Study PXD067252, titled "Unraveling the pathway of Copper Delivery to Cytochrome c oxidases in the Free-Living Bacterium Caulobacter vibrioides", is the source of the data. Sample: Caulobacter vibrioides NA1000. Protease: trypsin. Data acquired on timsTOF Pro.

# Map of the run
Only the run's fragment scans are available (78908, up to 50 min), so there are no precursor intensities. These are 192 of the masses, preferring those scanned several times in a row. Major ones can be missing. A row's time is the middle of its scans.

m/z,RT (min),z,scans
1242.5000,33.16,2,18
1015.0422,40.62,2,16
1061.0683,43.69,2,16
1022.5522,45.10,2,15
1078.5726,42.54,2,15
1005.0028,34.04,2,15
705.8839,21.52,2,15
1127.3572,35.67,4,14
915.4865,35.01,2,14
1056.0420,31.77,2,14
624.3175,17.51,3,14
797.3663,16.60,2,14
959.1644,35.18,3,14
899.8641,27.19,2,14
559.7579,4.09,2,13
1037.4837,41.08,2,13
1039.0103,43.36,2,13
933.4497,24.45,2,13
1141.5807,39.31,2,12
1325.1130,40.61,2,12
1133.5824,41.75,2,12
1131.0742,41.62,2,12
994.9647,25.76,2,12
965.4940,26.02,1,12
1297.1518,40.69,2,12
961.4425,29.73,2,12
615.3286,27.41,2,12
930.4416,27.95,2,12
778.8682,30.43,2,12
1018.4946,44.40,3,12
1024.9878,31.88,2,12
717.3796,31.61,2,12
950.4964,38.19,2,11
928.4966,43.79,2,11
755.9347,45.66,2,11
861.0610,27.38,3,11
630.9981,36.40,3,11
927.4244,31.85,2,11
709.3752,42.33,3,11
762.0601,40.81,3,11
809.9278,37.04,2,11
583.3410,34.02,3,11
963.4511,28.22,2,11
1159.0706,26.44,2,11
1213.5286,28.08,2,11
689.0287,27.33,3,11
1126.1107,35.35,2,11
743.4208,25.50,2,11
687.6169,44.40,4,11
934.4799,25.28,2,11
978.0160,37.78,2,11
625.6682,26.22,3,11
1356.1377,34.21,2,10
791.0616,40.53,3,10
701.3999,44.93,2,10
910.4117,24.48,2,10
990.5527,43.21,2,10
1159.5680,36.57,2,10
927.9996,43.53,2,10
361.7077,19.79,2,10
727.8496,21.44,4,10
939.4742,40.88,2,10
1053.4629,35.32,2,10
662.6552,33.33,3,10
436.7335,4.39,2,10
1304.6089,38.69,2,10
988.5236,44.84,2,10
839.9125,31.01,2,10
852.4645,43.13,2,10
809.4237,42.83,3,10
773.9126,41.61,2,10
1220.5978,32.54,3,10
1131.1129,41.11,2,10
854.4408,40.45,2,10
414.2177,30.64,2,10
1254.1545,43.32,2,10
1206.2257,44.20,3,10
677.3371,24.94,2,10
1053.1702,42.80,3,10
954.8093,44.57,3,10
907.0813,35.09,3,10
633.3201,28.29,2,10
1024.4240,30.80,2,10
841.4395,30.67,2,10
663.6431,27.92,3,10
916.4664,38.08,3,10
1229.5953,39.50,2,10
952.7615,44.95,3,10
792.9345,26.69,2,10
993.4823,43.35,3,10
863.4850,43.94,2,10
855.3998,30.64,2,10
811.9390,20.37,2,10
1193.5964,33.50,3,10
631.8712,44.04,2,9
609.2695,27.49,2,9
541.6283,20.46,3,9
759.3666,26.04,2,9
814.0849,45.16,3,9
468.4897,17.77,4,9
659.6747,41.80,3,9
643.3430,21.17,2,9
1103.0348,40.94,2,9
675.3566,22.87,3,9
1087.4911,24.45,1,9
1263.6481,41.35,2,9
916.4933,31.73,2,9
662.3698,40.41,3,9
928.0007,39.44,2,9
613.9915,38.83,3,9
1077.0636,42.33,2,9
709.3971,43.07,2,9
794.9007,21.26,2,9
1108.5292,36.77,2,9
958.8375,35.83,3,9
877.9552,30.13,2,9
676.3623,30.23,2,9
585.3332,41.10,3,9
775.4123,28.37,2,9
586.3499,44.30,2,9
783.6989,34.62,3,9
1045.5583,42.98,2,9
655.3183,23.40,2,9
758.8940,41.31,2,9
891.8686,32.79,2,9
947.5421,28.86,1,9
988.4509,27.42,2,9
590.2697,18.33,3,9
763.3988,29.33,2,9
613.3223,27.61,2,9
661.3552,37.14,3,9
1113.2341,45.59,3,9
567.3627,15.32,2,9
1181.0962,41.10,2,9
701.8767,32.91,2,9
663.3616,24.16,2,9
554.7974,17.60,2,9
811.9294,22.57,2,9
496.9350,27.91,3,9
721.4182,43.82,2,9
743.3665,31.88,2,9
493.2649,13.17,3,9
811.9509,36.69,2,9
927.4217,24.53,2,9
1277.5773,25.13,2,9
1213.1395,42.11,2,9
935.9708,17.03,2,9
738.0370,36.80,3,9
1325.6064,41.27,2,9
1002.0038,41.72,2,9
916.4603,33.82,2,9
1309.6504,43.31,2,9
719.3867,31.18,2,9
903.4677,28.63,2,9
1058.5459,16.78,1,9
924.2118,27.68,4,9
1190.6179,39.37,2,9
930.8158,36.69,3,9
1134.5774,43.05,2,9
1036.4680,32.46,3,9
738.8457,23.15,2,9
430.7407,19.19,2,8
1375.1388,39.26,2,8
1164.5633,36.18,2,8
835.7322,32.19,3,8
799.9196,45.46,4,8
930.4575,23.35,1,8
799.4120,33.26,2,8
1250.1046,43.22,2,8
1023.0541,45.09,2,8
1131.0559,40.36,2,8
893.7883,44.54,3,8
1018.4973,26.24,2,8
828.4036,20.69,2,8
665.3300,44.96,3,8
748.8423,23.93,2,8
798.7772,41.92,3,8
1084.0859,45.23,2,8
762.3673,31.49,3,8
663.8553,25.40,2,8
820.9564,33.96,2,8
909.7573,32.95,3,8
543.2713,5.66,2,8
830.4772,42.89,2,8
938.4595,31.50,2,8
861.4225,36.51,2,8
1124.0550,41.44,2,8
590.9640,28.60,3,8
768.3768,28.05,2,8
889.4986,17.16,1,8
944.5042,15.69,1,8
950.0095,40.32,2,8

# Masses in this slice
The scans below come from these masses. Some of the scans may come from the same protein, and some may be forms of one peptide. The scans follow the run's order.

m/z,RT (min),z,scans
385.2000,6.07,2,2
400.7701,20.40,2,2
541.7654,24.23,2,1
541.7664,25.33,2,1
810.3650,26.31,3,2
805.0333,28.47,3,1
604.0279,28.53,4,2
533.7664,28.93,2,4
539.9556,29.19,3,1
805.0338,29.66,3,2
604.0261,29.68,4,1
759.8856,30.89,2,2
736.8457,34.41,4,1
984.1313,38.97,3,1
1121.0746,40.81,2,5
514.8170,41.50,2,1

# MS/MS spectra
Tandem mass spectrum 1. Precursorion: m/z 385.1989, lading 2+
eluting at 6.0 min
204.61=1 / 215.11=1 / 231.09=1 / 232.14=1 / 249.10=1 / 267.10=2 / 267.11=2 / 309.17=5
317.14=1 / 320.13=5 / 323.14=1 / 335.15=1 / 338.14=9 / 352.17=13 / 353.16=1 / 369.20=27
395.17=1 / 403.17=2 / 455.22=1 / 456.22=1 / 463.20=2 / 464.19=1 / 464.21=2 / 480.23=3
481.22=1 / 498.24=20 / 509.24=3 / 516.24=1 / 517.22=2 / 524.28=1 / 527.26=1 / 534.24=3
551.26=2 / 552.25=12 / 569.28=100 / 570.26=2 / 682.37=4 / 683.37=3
Best candidate: SIAEHGR (probable, 90%)
From: Glyceraldehyde 3-phosphate dehydrogenase (CCNA_03358, A0A0H3CEP3)
Assignments: 215.11 = y2-NH3, 232.14 = y2, 249.10 = int(EH-H2O), 267.11 = int(EH), 320.13 = int(AEH-H2O), 338.14 = int(AEH), 352.17 = y3-NH3, 369.20 = y3, 395.17 = int(AEHG), 480.23 = y4-H2O, 481.22 = y4-NH3, 498.24 = y4, 551.26 = y5-H2O, 552.25 = y5-NH3, 569.28 = y5, 682.37 = y6

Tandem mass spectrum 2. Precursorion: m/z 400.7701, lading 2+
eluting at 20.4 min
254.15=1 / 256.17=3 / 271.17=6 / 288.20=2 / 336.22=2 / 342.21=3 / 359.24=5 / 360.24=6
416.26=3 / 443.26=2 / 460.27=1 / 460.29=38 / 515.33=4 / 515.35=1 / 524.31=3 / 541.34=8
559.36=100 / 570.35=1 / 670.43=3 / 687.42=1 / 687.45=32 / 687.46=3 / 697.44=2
Best candidate: IKVTAIR (secure, 99%)
From: Glyceraldehyde 3-phosphate dehydrogenase (CCNA_03358, A0A0H3CEP3)
Assignments: 271.17 = y2-NH3, 288.20 = y2, 342.21 = y3-NH3, 359.24 = y3, 443.26 = y4-NH3, 460.29 = y4, 541.34 = y5-H2O, 559.36 = y5, 670.43 = y6-NH3, 687.45 = y6

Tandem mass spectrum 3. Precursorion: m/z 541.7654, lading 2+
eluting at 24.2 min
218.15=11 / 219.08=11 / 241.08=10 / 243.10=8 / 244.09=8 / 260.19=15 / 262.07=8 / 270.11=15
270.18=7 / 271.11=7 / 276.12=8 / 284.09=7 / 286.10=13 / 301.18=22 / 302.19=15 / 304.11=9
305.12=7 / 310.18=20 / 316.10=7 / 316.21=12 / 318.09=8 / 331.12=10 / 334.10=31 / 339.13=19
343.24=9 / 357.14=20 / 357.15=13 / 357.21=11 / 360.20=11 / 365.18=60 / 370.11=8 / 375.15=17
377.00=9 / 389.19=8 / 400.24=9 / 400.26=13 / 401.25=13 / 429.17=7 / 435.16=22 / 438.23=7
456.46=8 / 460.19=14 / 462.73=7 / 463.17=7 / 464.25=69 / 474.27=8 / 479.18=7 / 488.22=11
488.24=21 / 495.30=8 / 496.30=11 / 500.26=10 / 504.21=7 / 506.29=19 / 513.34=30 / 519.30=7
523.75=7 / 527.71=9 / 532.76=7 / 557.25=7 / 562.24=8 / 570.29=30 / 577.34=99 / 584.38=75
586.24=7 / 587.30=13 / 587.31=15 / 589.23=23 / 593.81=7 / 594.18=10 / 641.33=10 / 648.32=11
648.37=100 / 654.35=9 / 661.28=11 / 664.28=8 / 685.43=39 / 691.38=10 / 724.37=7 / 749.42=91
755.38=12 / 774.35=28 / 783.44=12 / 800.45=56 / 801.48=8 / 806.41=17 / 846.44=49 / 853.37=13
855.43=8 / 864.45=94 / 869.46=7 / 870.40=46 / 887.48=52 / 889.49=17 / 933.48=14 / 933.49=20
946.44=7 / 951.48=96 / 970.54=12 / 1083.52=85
Best candidate: MSDTALVM[+15.9949]AK (secure, 99%)
From: Glyceraldehyde 3-phosphate dehydrogenase (CCNA_03358, A0A0H3CEP3)
Assignments: 218.15 = y2, 219.08 = b2, 316.10 = b3-H2O, 334.10 = b3, 360.20 = int(LVM[+15.9949]), 365.18 = y3, 375.15 = int(SDTA), 400.26 = y4-CH4SO, 435.16 = b4, 464.25 = y4, 513.34 = y5-CH4SO, 532.76 = prec-H2O 2+, 577.34 = y5, 584.38 = y6-CH4SO, 648.37 = y6, 749.42 = y7, 800.45 = y8-CH4SO, 846.44 = y8-H2O, 864.45 = y8, 887.48 = y9-CH4SO, 933.48 = y9-H2O, 951.48 = y9

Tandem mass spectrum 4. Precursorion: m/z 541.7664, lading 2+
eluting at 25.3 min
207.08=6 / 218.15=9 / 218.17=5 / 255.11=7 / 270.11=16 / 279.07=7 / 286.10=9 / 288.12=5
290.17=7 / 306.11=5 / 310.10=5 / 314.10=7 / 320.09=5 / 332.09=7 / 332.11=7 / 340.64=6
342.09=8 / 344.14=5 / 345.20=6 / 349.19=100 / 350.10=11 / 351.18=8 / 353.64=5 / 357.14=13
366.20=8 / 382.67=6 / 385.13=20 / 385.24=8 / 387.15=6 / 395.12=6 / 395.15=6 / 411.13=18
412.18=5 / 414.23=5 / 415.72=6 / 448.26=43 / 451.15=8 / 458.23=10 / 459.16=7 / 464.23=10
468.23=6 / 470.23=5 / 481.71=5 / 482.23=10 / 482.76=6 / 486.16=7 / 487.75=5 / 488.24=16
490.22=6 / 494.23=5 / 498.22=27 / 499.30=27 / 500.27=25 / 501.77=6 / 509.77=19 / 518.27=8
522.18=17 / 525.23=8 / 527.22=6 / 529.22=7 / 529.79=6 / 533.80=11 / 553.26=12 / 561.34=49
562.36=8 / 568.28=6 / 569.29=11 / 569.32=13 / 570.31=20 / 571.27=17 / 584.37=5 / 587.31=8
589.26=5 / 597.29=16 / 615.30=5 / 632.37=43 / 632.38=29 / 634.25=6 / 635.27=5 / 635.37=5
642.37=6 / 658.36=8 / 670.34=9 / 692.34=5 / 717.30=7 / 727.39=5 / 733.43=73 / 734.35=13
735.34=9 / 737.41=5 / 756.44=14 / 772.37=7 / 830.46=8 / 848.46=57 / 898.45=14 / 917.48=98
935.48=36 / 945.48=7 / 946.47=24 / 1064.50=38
Best candidate: M[+15.9949]SDTALVMAK (secure, 99%)
From: Glyceraldehyde 3-phosphate dehydrogenase (CCNA_03358, A0A0H3CEP3)
Assignments: 207.08 = a2, 286.10 = b3-CH4SO, 288.12 = int(DTA), 332.09 = b3-H2O, 349.19 = y3, 350.10 = b3, 385.24 = int(TALV), 415.72 = y8-H2O 2+, 448.26 = y4, 451.15 = b4, 509.77 = prec-CH4SO 2+, 522.18 = b5, 561.34 = y5, 571.27 = b6-CH4SO, 632.38 = y6, 635.27 = b6, 670.34 = b7-CH4SO, 733.43 = y7, 734.35 = b7, 830.46 = y8-H2O, 848.46 = y8, 917.48 = y9-H2O, 935.48 = y9

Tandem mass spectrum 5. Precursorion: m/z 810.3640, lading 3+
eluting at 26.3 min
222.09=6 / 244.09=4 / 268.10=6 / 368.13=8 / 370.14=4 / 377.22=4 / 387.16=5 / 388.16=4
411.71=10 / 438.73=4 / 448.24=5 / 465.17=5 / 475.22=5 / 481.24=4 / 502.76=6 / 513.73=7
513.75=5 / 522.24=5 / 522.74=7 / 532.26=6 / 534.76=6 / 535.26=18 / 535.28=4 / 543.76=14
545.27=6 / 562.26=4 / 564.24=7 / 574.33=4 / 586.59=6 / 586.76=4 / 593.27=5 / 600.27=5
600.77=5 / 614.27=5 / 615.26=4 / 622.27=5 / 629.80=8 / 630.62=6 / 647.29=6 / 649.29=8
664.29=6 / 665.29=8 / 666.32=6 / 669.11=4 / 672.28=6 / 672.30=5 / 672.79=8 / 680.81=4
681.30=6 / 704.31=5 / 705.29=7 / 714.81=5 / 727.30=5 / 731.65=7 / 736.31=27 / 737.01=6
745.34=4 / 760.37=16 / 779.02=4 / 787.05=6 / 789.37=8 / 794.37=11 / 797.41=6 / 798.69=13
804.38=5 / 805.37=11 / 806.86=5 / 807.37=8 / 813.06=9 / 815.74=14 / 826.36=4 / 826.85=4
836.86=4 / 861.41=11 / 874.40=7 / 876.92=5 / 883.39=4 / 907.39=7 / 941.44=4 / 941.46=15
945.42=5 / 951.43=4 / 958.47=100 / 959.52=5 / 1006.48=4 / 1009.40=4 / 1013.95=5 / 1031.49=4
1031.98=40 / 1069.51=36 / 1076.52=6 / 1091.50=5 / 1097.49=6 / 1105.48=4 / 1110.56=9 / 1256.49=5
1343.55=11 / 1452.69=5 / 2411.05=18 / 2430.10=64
Best candidate: GYM[+15.9949]TTIHSYTGDQPTLDTM[+15.9949]HK (secure, 99%)
From: Glyceraldehyde 3-phosphate dehydrogenase (CCNA_03358, A0A0H3CEP3)
Assignments: 368.13 = b3, 532.26 = y4, 534.76 = y9-H2O 2+, 535.26 = y9-NH3 2+, 543.76 = y9 2+, 629.80 = y11 2+, 647.29 = y5, 665.29 = b6-H2O, 672.28 = b12 2+, 672.79 = b12 2+ M+1, 727.30 = b13-H2O 2+, 736.31 = b13 2+, 760.37 = y6, 805.37 = y14 2+, 826.36 = b15-H2O 2+, 826.85 = b15-NH3 2+, 861.41 = y7, 883.39 = b16-NH3 2+, 907.39 = b8, 941.44 = y8-NH3, 958.47 = y8, 1031.49 = y18 2+, 1069.51 = y9-NH3, 1343.55 = b12

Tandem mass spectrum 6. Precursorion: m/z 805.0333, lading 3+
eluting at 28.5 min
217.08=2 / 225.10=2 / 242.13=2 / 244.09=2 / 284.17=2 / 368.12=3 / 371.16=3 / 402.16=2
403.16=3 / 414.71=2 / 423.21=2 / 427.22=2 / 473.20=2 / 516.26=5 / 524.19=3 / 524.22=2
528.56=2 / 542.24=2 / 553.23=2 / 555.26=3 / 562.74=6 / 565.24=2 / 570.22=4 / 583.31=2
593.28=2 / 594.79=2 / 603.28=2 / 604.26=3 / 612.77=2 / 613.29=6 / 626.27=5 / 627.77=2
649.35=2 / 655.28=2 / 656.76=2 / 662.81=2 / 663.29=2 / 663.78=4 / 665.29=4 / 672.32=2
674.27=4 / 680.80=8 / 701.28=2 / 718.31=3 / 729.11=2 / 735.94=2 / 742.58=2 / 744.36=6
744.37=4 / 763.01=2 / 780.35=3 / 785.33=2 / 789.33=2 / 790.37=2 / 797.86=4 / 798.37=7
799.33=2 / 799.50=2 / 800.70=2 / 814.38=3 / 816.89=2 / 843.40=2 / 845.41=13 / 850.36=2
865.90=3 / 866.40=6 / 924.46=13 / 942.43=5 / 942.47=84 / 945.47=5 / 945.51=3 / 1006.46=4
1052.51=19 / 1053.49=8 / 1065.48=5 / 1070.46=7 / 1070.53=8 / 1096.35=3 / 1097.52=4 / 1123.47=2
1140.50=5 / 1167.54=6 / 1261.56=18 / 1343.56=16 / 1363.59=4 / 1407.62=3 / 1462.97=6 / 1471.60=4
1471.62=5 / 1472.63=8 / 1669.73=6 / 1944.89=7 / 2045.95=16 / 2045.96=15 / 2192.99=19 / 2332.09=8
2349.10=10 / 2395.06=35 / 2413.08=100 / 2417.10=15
Against scan 5, the neutral mass is about 15.99 Da lighter. Shared peaks include that scan's b3 and b12. Moved by the same mass: that scan's y4 to 516.26, y6 to 744.37, y7 to 845.41, y8 to 942.47.
Best candidate: GYM[+15.9949]TTIHSYTGDQPTLDTMHK (secure, 99%)
From: Glyceraldehyde 3-phosphate dehydrogenase (CCNA_03358, A0A0H3CEP3)
Assignments: 217.08 = int(DT), 244.09 = int(DQ), 284.17 = y2, 368.12 = b3, 402.16 = int(TGDQ), 423.21 = y7 2+, 516.26 = y4, 570.22 = b5, 593.28 = y10 2+, 613.29 = y5-H2O, 663.29 = b12-H2O 2+, 665.29 = b6-H2O, 672.32 = y12 2+, 744.37 = y6, 843.40 = b8-CH4SO, 845.41 = y7, 865.90 = y15 2+, 866.40 = y15 2+ M+1, 924.46 = y8-H2O, 942.47 = y8, 1006.46 = b9-CH4SO, 1052.51 = y9-H2O, 1053.49 = y9-NH3, 1065.48 = b19 2+, 1070.46 = b9, 1070.53 = y9, 1167.54 = y10-H2O, 1343.56 = b12, 1407.62 = b13-CH4SO, 1471.62 = b13, 1472.63 = b13 M+1, 1669.73 = b15, 1944.89 = y17, 2045.96 = y18, 2192.99 = y19, 2413.08 = prec

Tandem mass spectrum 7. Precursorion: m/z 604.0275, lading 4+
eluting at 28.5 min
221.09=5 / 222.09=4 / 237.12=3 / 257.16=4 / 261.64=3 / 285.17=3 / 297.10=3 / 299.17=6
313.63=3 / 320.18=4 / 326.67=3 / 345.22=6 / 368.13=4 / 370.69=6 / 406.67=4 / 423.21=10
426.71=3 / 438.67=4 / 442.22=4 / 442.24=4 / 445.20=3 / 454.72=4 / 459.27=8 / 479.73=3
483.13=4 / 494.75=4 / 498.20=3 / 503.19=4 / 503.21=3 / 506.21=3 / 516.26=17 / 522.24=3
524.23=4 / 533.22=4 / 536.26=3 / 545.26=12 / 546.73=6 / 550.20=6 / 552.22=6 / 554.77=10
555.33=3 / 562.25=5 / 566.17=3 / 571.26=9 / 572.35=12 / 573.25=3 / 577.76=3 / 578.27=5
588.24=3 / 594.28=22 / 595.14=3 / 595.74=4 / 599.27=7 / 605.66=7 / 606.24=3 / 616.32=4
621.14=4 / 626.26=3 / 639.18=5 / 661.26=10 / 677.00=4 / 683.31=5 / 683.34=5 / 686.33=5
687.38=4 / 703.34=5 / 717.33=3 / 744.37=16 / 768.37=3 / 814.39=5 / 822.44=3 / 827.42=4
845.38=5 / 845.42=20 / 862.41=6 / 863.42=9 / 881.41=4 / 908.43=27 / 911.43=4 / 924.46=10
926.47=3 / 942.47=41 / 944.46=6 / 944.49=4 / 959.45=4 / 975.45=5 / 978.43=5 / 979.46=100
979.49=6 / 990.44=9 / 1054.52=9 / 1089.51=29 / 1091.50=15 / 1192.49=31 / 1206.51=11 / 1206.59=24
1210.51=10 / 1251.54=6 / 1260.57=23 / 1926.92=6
Same neutral mass as scan 6, at another charge and at about the same time. The peaks in common include scan 6's b3, y4, y6, y7 and y8.
Best candidate: GYM[+15.9949]TTIHSYTGDQPTLDTMHK (probable, 90%)
From: Glyceraldehyde 3-phosphate dehydrogenase (CCNA_03358, A0A0H3CEP3)
Assignments: 221.09 = b2, 368.13 = b3, 445.20 = b8-H2O 2+, 516.26 = y4, 683.31 = b6, 744.37 = y6, 845.42 = y7, 924.46 = y8-H2O, 942.47 = y8, 1210.51 = b11-H2O, 1926.92 = y17-H2O

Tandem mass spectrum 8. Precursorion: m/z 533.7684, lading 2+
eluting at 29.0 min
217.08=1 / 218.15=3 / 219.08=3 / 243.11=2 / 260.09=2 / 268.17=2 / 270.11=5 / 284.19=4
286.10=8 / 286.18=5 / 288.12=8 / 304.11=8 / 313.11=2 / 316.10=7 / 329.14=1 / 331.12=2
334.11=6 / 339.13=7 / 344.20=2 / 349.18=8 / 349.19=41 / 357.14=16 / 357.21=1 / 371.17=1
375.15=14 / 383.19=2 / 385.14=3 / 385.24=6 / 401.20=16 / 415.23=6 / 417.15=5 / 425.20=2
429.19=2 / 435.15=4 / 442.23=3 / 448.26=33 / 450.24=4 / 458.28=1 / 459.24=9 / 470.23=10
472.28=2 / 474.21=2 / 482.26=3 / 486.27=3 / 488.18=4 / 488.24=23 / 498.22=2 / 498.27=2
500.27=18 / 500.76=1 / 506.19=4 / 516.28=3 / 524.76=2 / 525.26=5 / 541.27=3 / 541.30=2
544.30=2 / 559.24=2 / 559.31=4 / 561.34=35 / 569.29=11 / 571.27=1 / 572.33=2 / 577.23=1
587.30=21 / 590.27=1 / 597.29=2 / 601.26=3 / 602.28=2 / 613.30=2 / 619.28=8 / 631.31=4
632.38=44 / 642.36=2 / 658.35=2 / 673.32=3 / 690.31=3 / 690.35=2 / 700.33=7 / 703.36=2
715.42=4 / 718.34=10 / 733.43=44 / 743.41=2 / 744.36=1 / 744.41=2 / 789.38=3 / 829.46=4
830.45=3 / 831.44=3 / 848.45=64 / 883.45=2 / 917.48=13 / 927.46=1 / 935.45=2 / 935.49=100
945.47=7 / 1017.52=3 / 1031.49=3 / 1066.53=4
Relative to scan 3, this peptide measures about 15.99 Da lighter. Shared peaks include scan 3's b2, b3, b4 and y2. Moved by the same mass: that scan's y3 to 349.19, y4 to 448.26, y5 to 561.34, y6 to 632.38, y7 to 733.43.
Best candidate: MSDTALVMAK (secure, 99%)
From: Glyceraldehyde 3-phosphate dehydrogenase (CCNA_03358, A0A0H3CEP3)
Assignments: 217.08 = int(DT), 218.15 = y2, 219.08 = b2, 268.17 = int(TAL-H2O), 270.11 = int(DTA-H2O), 284.19 = int(ALV), 286.10 = int(SDT-H2O), 286.18 = int(TAL), 288.12 = int(DTA), 304.11 = int(SDT), 316.10 = b3-H2O, 334.11 = b3, 344.20 = int(LVM), 349.19 = y3, 375.15 = int(SDTA), 385.24 = int(TALV), 401.20 = int(DTAL), 417.15 = b4-H2O, 435.15 = b4, 448.26 = y4, 459.24 = y9-H2O 2+, 488.18 = b5-H2O, 506.19 = b5, 524.76 = prec-H2O 2+, 525.26 = prec-NH3 2+, 561.34 = y5, 601.26 = b6-H2O, 619.28 = b6, 632.38 = y6, 690.35 = a7, 700.33 = b7-H2O, 715.42 = y7-H2O, 718.34 = b7, 733.43 = y7, 830.45 = y8-H2O, 848.45 = y8, 917.48 = y9-H2O, 935.49 = y9, 1066.53 = prec

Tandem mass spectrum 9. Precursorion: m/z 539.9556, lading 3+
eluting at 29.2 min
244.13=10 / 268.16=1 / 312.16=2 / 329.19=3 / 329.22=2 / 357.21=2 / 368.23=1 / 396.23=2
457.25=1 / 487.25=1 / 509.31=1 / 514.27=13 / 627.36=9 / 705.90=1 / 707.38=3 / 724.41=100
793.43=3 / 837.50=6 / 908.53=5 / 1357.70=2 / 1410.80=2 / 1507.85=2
Best candidate: FIGALDAHPADHVVR (uncertain, 60%)
From: SpsF-related cytidylyltransferase (CCNA_02946, A0A0H3CBW8), if the peptide is right
Assignments: 793.43 = y7, 1357.70 = y13
Probably co-isolated: TAALPLGQPGR, charge 2, m/z 540.81; its peaks: 244.13 = b3, 329.19 = y3, 357.21 = b4, 457.25 = y4, 514.27 = y5, 627.36 = y6, 724.41 = y7, 837.50 = y8, 908.53 = y9

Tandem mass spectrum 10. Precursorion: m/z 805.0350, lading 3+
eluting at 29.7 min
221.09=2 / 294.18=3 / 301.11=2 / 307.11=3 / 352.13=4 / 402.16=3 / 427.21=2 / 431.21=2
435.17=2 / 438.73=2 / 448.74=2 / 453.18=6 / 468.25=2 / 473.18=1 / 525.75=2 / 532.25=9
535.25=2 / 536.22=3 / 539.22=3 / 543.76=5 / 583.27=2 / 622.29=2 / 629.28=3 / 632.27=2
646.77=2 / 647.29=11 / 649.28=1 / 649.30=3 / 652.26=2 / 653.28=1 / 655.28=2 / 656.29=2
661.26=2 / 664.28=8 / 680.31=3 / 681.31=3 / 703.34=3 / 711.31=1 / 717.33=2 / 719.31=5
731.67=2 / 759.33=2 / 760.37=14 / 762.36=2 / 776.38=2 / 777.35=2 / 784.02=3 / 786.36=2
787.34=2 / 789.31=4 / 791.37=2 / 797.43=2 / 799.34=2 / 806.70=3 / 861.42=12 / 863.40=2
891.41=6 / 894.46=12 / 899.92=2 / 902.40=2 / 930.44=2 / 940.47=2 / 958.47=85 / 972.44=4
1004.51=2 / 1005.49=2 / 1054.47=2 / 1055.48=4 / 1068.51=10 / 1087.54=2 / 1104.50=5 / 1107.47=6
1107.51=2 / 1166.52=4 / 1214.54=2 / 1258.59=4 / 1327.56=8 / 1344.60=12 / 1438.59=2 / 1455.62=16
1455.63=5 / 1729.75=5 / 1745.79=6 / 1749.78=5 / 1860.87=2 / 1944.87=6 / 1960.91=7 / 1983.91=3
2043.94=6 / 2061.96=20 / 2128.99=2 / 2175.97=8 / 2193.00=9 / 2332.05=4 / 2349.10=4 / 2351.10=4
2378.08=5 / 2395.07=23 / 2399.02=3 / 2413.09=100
Relative to scan 5, the neutral mass is about 15.99 Da lighter. Recurring here: that scan's y4, y5, y6, y7, y8 and y9 2+. Moved by the same mass, divided by the ion's charge: that scan's b3 to 352.13, b8 to 891.41, b12 to 1327.56, b12 2+ to 664.28.
Best candidate: GYMTTIHSYTGDQPTLDTM[+15.9949]HK (secure, 99%)
From: Glyceraldehyde 3-phosphate dehydrogenase (CCNA_03358, A0A0H3CEP3)
Assignments: 221.09 = b2, 352.13 = b3, 402.16 = int(TGDQ), 431.21 = y3, 435.17 = b4-H2O, 453.18 = b4, 532.25 = y4, 535.25 = y9-NH3 2+, 536.22 = b5-H2O, 543.76 = y9 2+, 629.28 = y5-H2O, 647.29 = y5, 649.30 = b6-H2O, 655.28 = b12-H2O 2+, 664.28 = b12 2+, 680.31 = y12 2+, 719.31 = b13-H2O 2+, 731.67 = y19 3+, 760.37 = y6, 786.36 = b7-H2O, 799.34 = prec-NH3 3+, 861.42 = y7, 891.41 = b8, 894.46 = y8-CH4SO, 930.44 = y16 2+, 940.47 = y8-H2O, 958.47 = y8, 972.44 = y17-NH3 2+, 1054.47 = b9, 1068.51 = y9-H2O, 1258.59 = y11, 1327.56 = b12, 1438.59 = b13-NH3, 1455.62 = b13, 1729.75 = y15-NH3, 1749.78 = b16-NH3, 1960.91 = y17, 2043.94 = y18-H2O, 2061.96 = y18, 2128.99 = y19-CH4SO, 2175.97 = y19-NH3, 2193.00 = y19, 2413.09 = prec

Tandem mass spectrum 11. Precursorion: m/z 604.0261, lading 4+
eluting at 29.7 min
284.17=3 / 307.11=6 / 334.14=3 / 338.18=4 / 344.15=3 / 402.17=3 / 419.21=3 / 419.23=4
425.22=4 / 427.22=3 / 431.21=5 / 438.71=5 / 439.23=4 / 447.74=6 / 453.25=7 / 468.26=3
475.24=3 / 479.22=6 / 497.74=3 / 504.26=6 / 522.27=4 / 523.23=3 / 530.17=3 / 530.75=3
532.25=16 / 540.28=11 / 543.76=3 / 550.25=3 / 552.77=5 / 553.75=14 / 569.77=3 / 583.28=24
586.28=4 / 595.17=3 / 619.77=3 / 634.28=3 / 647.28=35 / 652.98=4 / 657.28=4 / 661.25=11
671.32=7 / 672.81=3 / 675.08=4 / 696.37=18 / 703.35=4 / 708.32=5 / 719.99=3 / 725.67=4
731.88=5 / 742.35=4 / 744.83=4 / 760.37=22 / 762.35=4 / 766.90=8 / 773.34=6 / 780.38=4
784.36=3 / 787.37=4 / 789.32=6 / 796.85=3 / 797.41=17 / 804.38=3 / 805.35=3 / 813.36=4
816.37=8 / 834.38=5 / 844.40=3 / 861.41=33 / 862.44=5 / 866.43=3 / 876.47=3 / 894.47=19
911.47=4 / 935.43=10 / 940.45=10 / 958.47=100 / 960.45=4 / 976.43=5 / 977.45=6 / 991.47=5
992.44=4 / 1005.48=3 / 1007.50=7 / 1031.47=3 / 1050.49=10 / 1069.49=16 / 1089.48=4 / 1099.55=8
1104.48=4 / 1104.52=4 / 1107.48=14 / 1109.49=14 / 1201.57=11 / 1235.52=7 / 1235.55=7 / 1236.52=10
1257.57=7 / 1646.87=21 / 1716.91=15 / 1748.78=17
Same neutral mass as scan 10, in a different charge state and at about the same time. Recurring here: scan 10's y3, y4, y5, y6, y7, y8 and y9 2+.
Best candidate: GYMTTIHSYTGDQPTLDTM[+15.9949]HK (secure, 99%)
From: Glyceraldehyde 3-phosphate dehydrogenase (CCNA_03358, A0A0H3CEP3)
Assignments: 284.17 = y2, 431.21 = y3, 439.23 = int(TIHS), 453.25 = int(TTIH), 468.26 = y4-CH4SO, 532.25 = y4, 543.76 = y9 2+, 583.28 = y5-CH4SO, 647.28 = y5, 671.32 = y12-H2O 2+, 742.35 = y6-H2O, 760.37 = y6, 796.85 = y14-NH3 2+, 797.41 = y7-CH4SO, 804.38 = b7, 805.35 = y14 2+, 844.40 = y7-NH3, 861.41 = y7, 894.47 = y8-CH4SO, 940.45 = y8-H2O, 958.47 = y8, 1031.47 = y18 2+, 1069.49 = y9-NH3, 1201.57 = y10, 1748.78 = b16-H2O

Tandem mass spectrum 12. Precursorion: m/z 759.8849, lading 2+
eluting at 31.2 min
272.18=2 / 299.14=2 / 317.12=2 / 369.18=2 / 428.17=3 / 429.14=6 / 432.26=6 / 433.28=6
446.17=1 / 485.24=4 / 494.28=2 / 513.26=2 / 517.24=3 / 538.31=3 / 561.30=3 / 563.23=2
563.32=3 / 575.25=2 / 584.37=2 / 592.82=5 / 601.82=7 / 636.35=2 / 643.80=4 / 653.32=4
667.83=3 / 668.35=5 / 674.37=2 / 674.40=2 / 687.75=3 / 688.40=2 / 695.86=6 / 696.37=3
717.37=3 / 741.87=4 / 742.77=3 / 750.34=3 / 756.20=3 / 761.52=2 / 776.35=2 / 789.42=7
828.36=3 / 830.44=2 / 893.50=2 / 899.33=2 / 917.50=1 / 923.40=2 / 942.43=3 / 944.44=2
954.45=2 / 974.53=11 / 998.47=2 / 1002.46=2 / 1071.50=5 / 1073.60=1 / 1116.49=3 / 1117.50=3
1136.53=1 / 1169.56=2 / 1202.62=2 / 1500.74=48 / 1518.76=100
Best candidate: QGMEVGKDIESLGR (secure, 99%)
From: ABC transporter permease protein (CCNA_02403, A0A0H3CC01)
Assignments: 317.12 = b3, 429.14 = b4-NH3, 432.26 = y4, 446.17 = b4, 561.30 = y5, 592.82 = y11-H2O 2+, 601.82 = y11 2+, 674.37 = y6, 695.86 = y13 2+, 789.42 = y7, 828.36 = b8-NH3, 917.50 = y8, 974.53 = y9, 1073.60 = y10, 1202.62 = y11, 1518.76 = prec

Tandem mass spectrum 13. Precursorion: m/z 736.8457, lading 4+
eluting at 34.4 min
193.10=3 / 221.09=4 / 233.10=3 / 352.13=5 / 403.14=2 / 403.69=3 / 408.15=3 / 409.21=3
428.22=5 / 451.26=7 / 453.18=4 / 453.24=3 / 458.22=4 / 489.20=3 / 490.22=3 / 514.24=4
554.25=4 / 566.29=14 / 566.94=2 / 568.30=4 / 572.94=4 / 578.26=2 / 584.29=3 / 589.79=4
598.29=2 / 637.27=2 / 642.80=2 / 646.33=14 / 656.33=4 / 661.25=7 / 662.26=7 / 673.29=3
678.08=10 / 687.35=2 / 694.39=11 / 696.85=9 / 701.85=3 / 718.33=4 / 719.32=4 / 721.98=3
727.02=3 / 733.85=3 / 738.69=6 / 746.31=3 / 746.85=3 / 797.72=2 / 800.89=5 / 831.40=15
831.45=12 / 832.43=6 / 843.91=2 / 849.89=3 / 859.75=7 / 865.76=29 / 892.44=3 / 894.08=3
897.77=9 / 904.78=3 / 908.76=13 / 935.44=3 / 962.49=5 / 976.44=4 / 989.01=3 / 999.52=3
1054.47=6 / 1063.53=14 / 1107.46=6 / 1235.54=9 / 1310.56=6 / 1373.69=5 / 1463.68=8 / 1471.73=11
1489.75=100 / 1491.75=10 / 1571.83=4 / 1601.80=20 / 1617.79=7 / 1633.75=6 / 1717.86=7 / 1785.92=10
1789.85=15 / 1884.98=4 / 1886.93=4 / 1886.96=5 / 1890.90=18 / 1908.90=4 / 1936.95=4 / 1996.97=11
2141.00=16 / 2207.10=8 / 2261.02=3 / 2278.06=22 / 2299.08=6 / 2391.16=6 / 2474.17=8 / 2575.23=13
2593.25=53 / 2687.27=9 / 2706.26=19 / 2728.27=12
Compared with scan 10, the neutral mass is about 531.27 Da heavier. Shared peaks include that scan's b2, b3, b4 and b9. Shifted by that mass: scan 10's y3 to 962.49 (y7 here), y4 to 1063.53 (y8 here), y8 to 1489.75 (y12 here), y11 to 1789.85 (y15 here), y18 to 2593.25 (y22 here).
Best candidate: GYMTTIHSYTGDQPTLDTMHKDLYR (secure, 99%)
From: Glyceraldehyde 3-phosphate dehydrogenase (CCNA_03358, A0A0H3CEP3)
Assignments: 193.10 = a2, 221.09 = b2, 233.10 = int(MT), 352.13 = b3, 451.26 = y3, 453.18 = b4, 453.24 = int(TTIH), 566.29 = y4, 578.26 = b10 2+, 589.79 = y9 2+, 646.33 = y10 2+, 694.39 = y5, 696.85 = y11 2+, 719.32 = b13-H2O 2+, 797.72 = y20 3+, 800.89 = y13-NH3 2+, 831.40 = y21 3+, 831.45 = y6, 908.76 = y23 3+, 962.49 = y7, 1054.47 = b9, 1063.53 = y8, 1471.73 = y12-H2O, 1489.75 = y12, 1617.79 = y13, 1789.85 = y15, 1890.90 = y16, 2141.00 = y18, 2261.02 = y19-NH3, 2278.06 = y19, 2391.16 = y20, 2474.17 = y21-H2O, 2575.23 = y22-H2O, 2593.25 = y22, 2706.26 = y23-H2O

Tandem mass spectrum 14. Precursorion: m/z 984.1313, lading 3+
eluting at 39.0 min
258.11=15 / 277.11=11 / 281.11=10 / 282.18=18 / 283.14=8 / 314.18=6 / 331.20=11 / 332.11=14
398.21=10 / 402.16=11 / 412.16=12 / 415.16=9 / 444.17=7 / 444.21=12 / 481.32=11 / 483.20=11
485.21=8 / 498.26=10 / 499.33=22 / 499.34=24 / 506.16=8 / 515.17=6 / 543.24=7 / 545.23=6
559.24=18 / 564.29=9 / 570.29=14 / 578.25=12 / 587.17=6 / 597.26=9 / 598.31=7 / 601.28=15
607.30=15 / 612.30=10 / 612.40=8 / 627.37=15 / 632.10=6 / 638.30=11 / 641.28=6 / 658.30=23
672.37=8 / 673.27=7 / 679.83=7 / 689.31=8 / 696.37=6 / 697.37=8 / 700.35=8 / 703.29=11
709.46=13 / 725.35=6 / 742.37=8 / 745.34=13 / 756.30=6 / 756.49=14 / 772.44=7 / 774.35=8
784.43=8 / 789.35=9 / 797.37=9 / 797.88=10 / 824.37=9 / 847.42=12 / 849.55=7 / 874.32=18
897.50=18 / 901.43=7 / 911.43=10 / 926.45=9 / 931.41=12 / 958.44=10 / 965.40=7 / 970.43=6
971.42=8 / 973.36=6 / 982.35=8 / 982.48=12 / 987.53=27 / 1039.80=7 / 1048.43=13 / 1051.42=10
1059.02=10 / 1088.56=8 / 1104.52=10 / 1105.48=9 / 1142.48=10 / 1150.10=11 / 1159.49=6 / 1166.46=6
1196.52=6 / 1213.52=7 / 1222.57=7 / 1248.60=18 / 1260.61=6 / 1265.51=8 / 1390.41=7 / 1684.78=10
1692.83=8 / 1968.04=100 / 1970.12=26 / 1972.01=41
Best candidate: VNDDTLSADDLVVSNGSC[+57.0215]TTNC[+57.0215]LAPIAK (secure, 99%)
From: Glyceraldehyde 3-phosphate dehydrogenase (CCNA_03358, A0A0H3CEP3)
Assignments: 444.17 = b4, 499.33 = y5, 545.23 = b5, 612.40 = y6, 641.28 = b6-NH3, 658.30 = b6, 745.34 = b7, 772.44 = y7, 797.37 = y15 2+, 797.88 = y15 2+ M+1, 931.41 = b9, 987.53 = y9, 1059.02 = y20-H2O 2+, 1088.56 = y10, 1142.48 = b11-NH3, 1159.49 = b11, 1248.60 = y11, 1684.78 = b17-H2O, 1692.83 = y16

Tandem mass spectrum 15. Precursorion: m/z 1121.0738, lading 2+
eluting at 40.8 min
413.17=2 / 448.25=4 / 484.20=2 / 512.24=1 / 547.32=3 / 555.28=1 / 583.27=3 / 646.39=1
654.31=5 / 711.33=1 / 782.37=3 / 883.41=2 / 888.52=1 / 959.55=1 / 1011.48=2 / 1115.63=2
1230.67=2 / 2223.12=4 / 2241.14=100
Best candidate: unknown

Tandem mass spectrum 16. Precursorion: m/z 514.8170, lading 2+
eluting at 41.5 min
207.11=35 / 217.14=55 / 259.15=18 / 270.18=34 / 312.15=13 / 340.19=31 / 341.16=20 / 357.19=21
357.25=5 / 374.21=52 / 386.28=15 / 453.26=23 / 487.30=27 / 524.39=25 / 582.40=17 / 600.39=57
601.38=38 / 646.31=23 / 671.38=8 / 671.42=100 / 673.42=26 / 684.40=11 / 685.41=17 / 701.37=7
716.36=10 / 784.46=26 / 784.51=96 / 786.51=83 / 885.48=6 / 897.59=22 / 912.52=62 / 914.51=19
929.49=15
Best candidate: MILAILQAR (secure, 99%)
From: SpsF-related cytidylyltransferase (CCNA_02946, A0A0H3CBW8)
Assignments: 217.14 = a2, 357.19 = y3-NH3, 374.21 = y3, 487.30 = y4, 600.39 = y5, 671.42 = y6, 784.51 = y7, 897.59 = y8

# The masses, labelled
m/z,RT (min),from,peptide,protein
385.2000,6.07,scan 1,SIAEHGR,Glyceraldehyde 3-phosphate dehydrogenase (A0A0H3CEP3)
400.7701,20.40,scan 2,IKVTAIR,Glyceraldehyde 3-phosphate dehydrogenase (A0A0H3CEP3)
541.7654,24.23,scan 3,MSDTALVM[+15.9949]AK,Glyceraldehyde 3-phosphate dehydrogenase (A0A0H3CEP3)
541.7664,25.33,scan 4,M[+15.9949]SDTALVMAK,Glyceraldehyde 3-phosphate dehydrogenase (A0A0H3CEP3)
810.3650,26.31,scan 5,GYM[+15.9949]TTIHSYTGDQPTLDTM[+15.9949]HK,Glyceraldehyde 3-phosphate dehydrogenase (A0A0H3CEP3)
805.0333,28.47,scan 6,GYM[+15.9949]TTIHSYTGDQPTLDTMHK,Glyceraldehyde 3-phosphate dehydrogenase (A0A0H3CEP3)
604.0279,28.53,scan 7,GYM[+15.9949]TTIHSYTGDQPTLDTMHK,Glyceraldehyde 3-phosphate dehydrogenase (A0A0H3CEP3)
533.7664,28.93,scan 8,MSDTALVMAK,Glyceraldehyde 3-phosphate dehydrogenase (A0A0H3CEP3)
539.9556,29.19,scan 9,FIGALDAHPADHVVR (uncertain),"SpsF-related cytidylyltransferase (A0A0H3CBW8), if the peptide is right"
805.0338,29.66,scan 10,GYMTTIHSYTGDQPTLDTM[+15.9949]HK,Glyceraldehyde 3-phosphate dehydrogenase (A0A0H3CEP3)
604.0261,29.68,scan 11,GYMTTIHSYTGDQPTLDTM[+15.9949]HK,Glyceraldehyde 3-phosphate dehydrogenase (A0A0H3CEP3)
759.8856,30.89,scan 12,QGMEVGKDIESLGR,ABC transporter permease protein (A0A0H3CC01)
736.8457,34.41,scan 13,GYMTTIHSYTGDQPTLDTMHKDLYR,Glyceraldehyde 3-phosphate dehydrogenase (A0A0H3CEP3)
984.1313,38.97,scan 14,VNDDTLSADDLVVSNGSC[+57.0215]TTNC[+57.0215]LAPIAK,Glyceraldehyde 3-phosphate dehydrogenase (A0A0H3CEP3)
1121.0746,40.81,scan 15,unknown,-
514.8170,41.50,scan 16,MILAILQAR,SpsF-related cytidylyltransferase (A0A0H3CBW8)

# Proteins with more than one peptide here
- Scans 1, 2, 3, 4, 5, 6, 7, 8, 10, 11, 13 and 14: 6 peptides of Glyceraldehyde 3-phosphate dehydrogenase (CCNA_03358, A0A0H3CEP3). These scans cover residues 20-26, 74-80, 136-163, 174-198 and 324-333 of its 335 residues.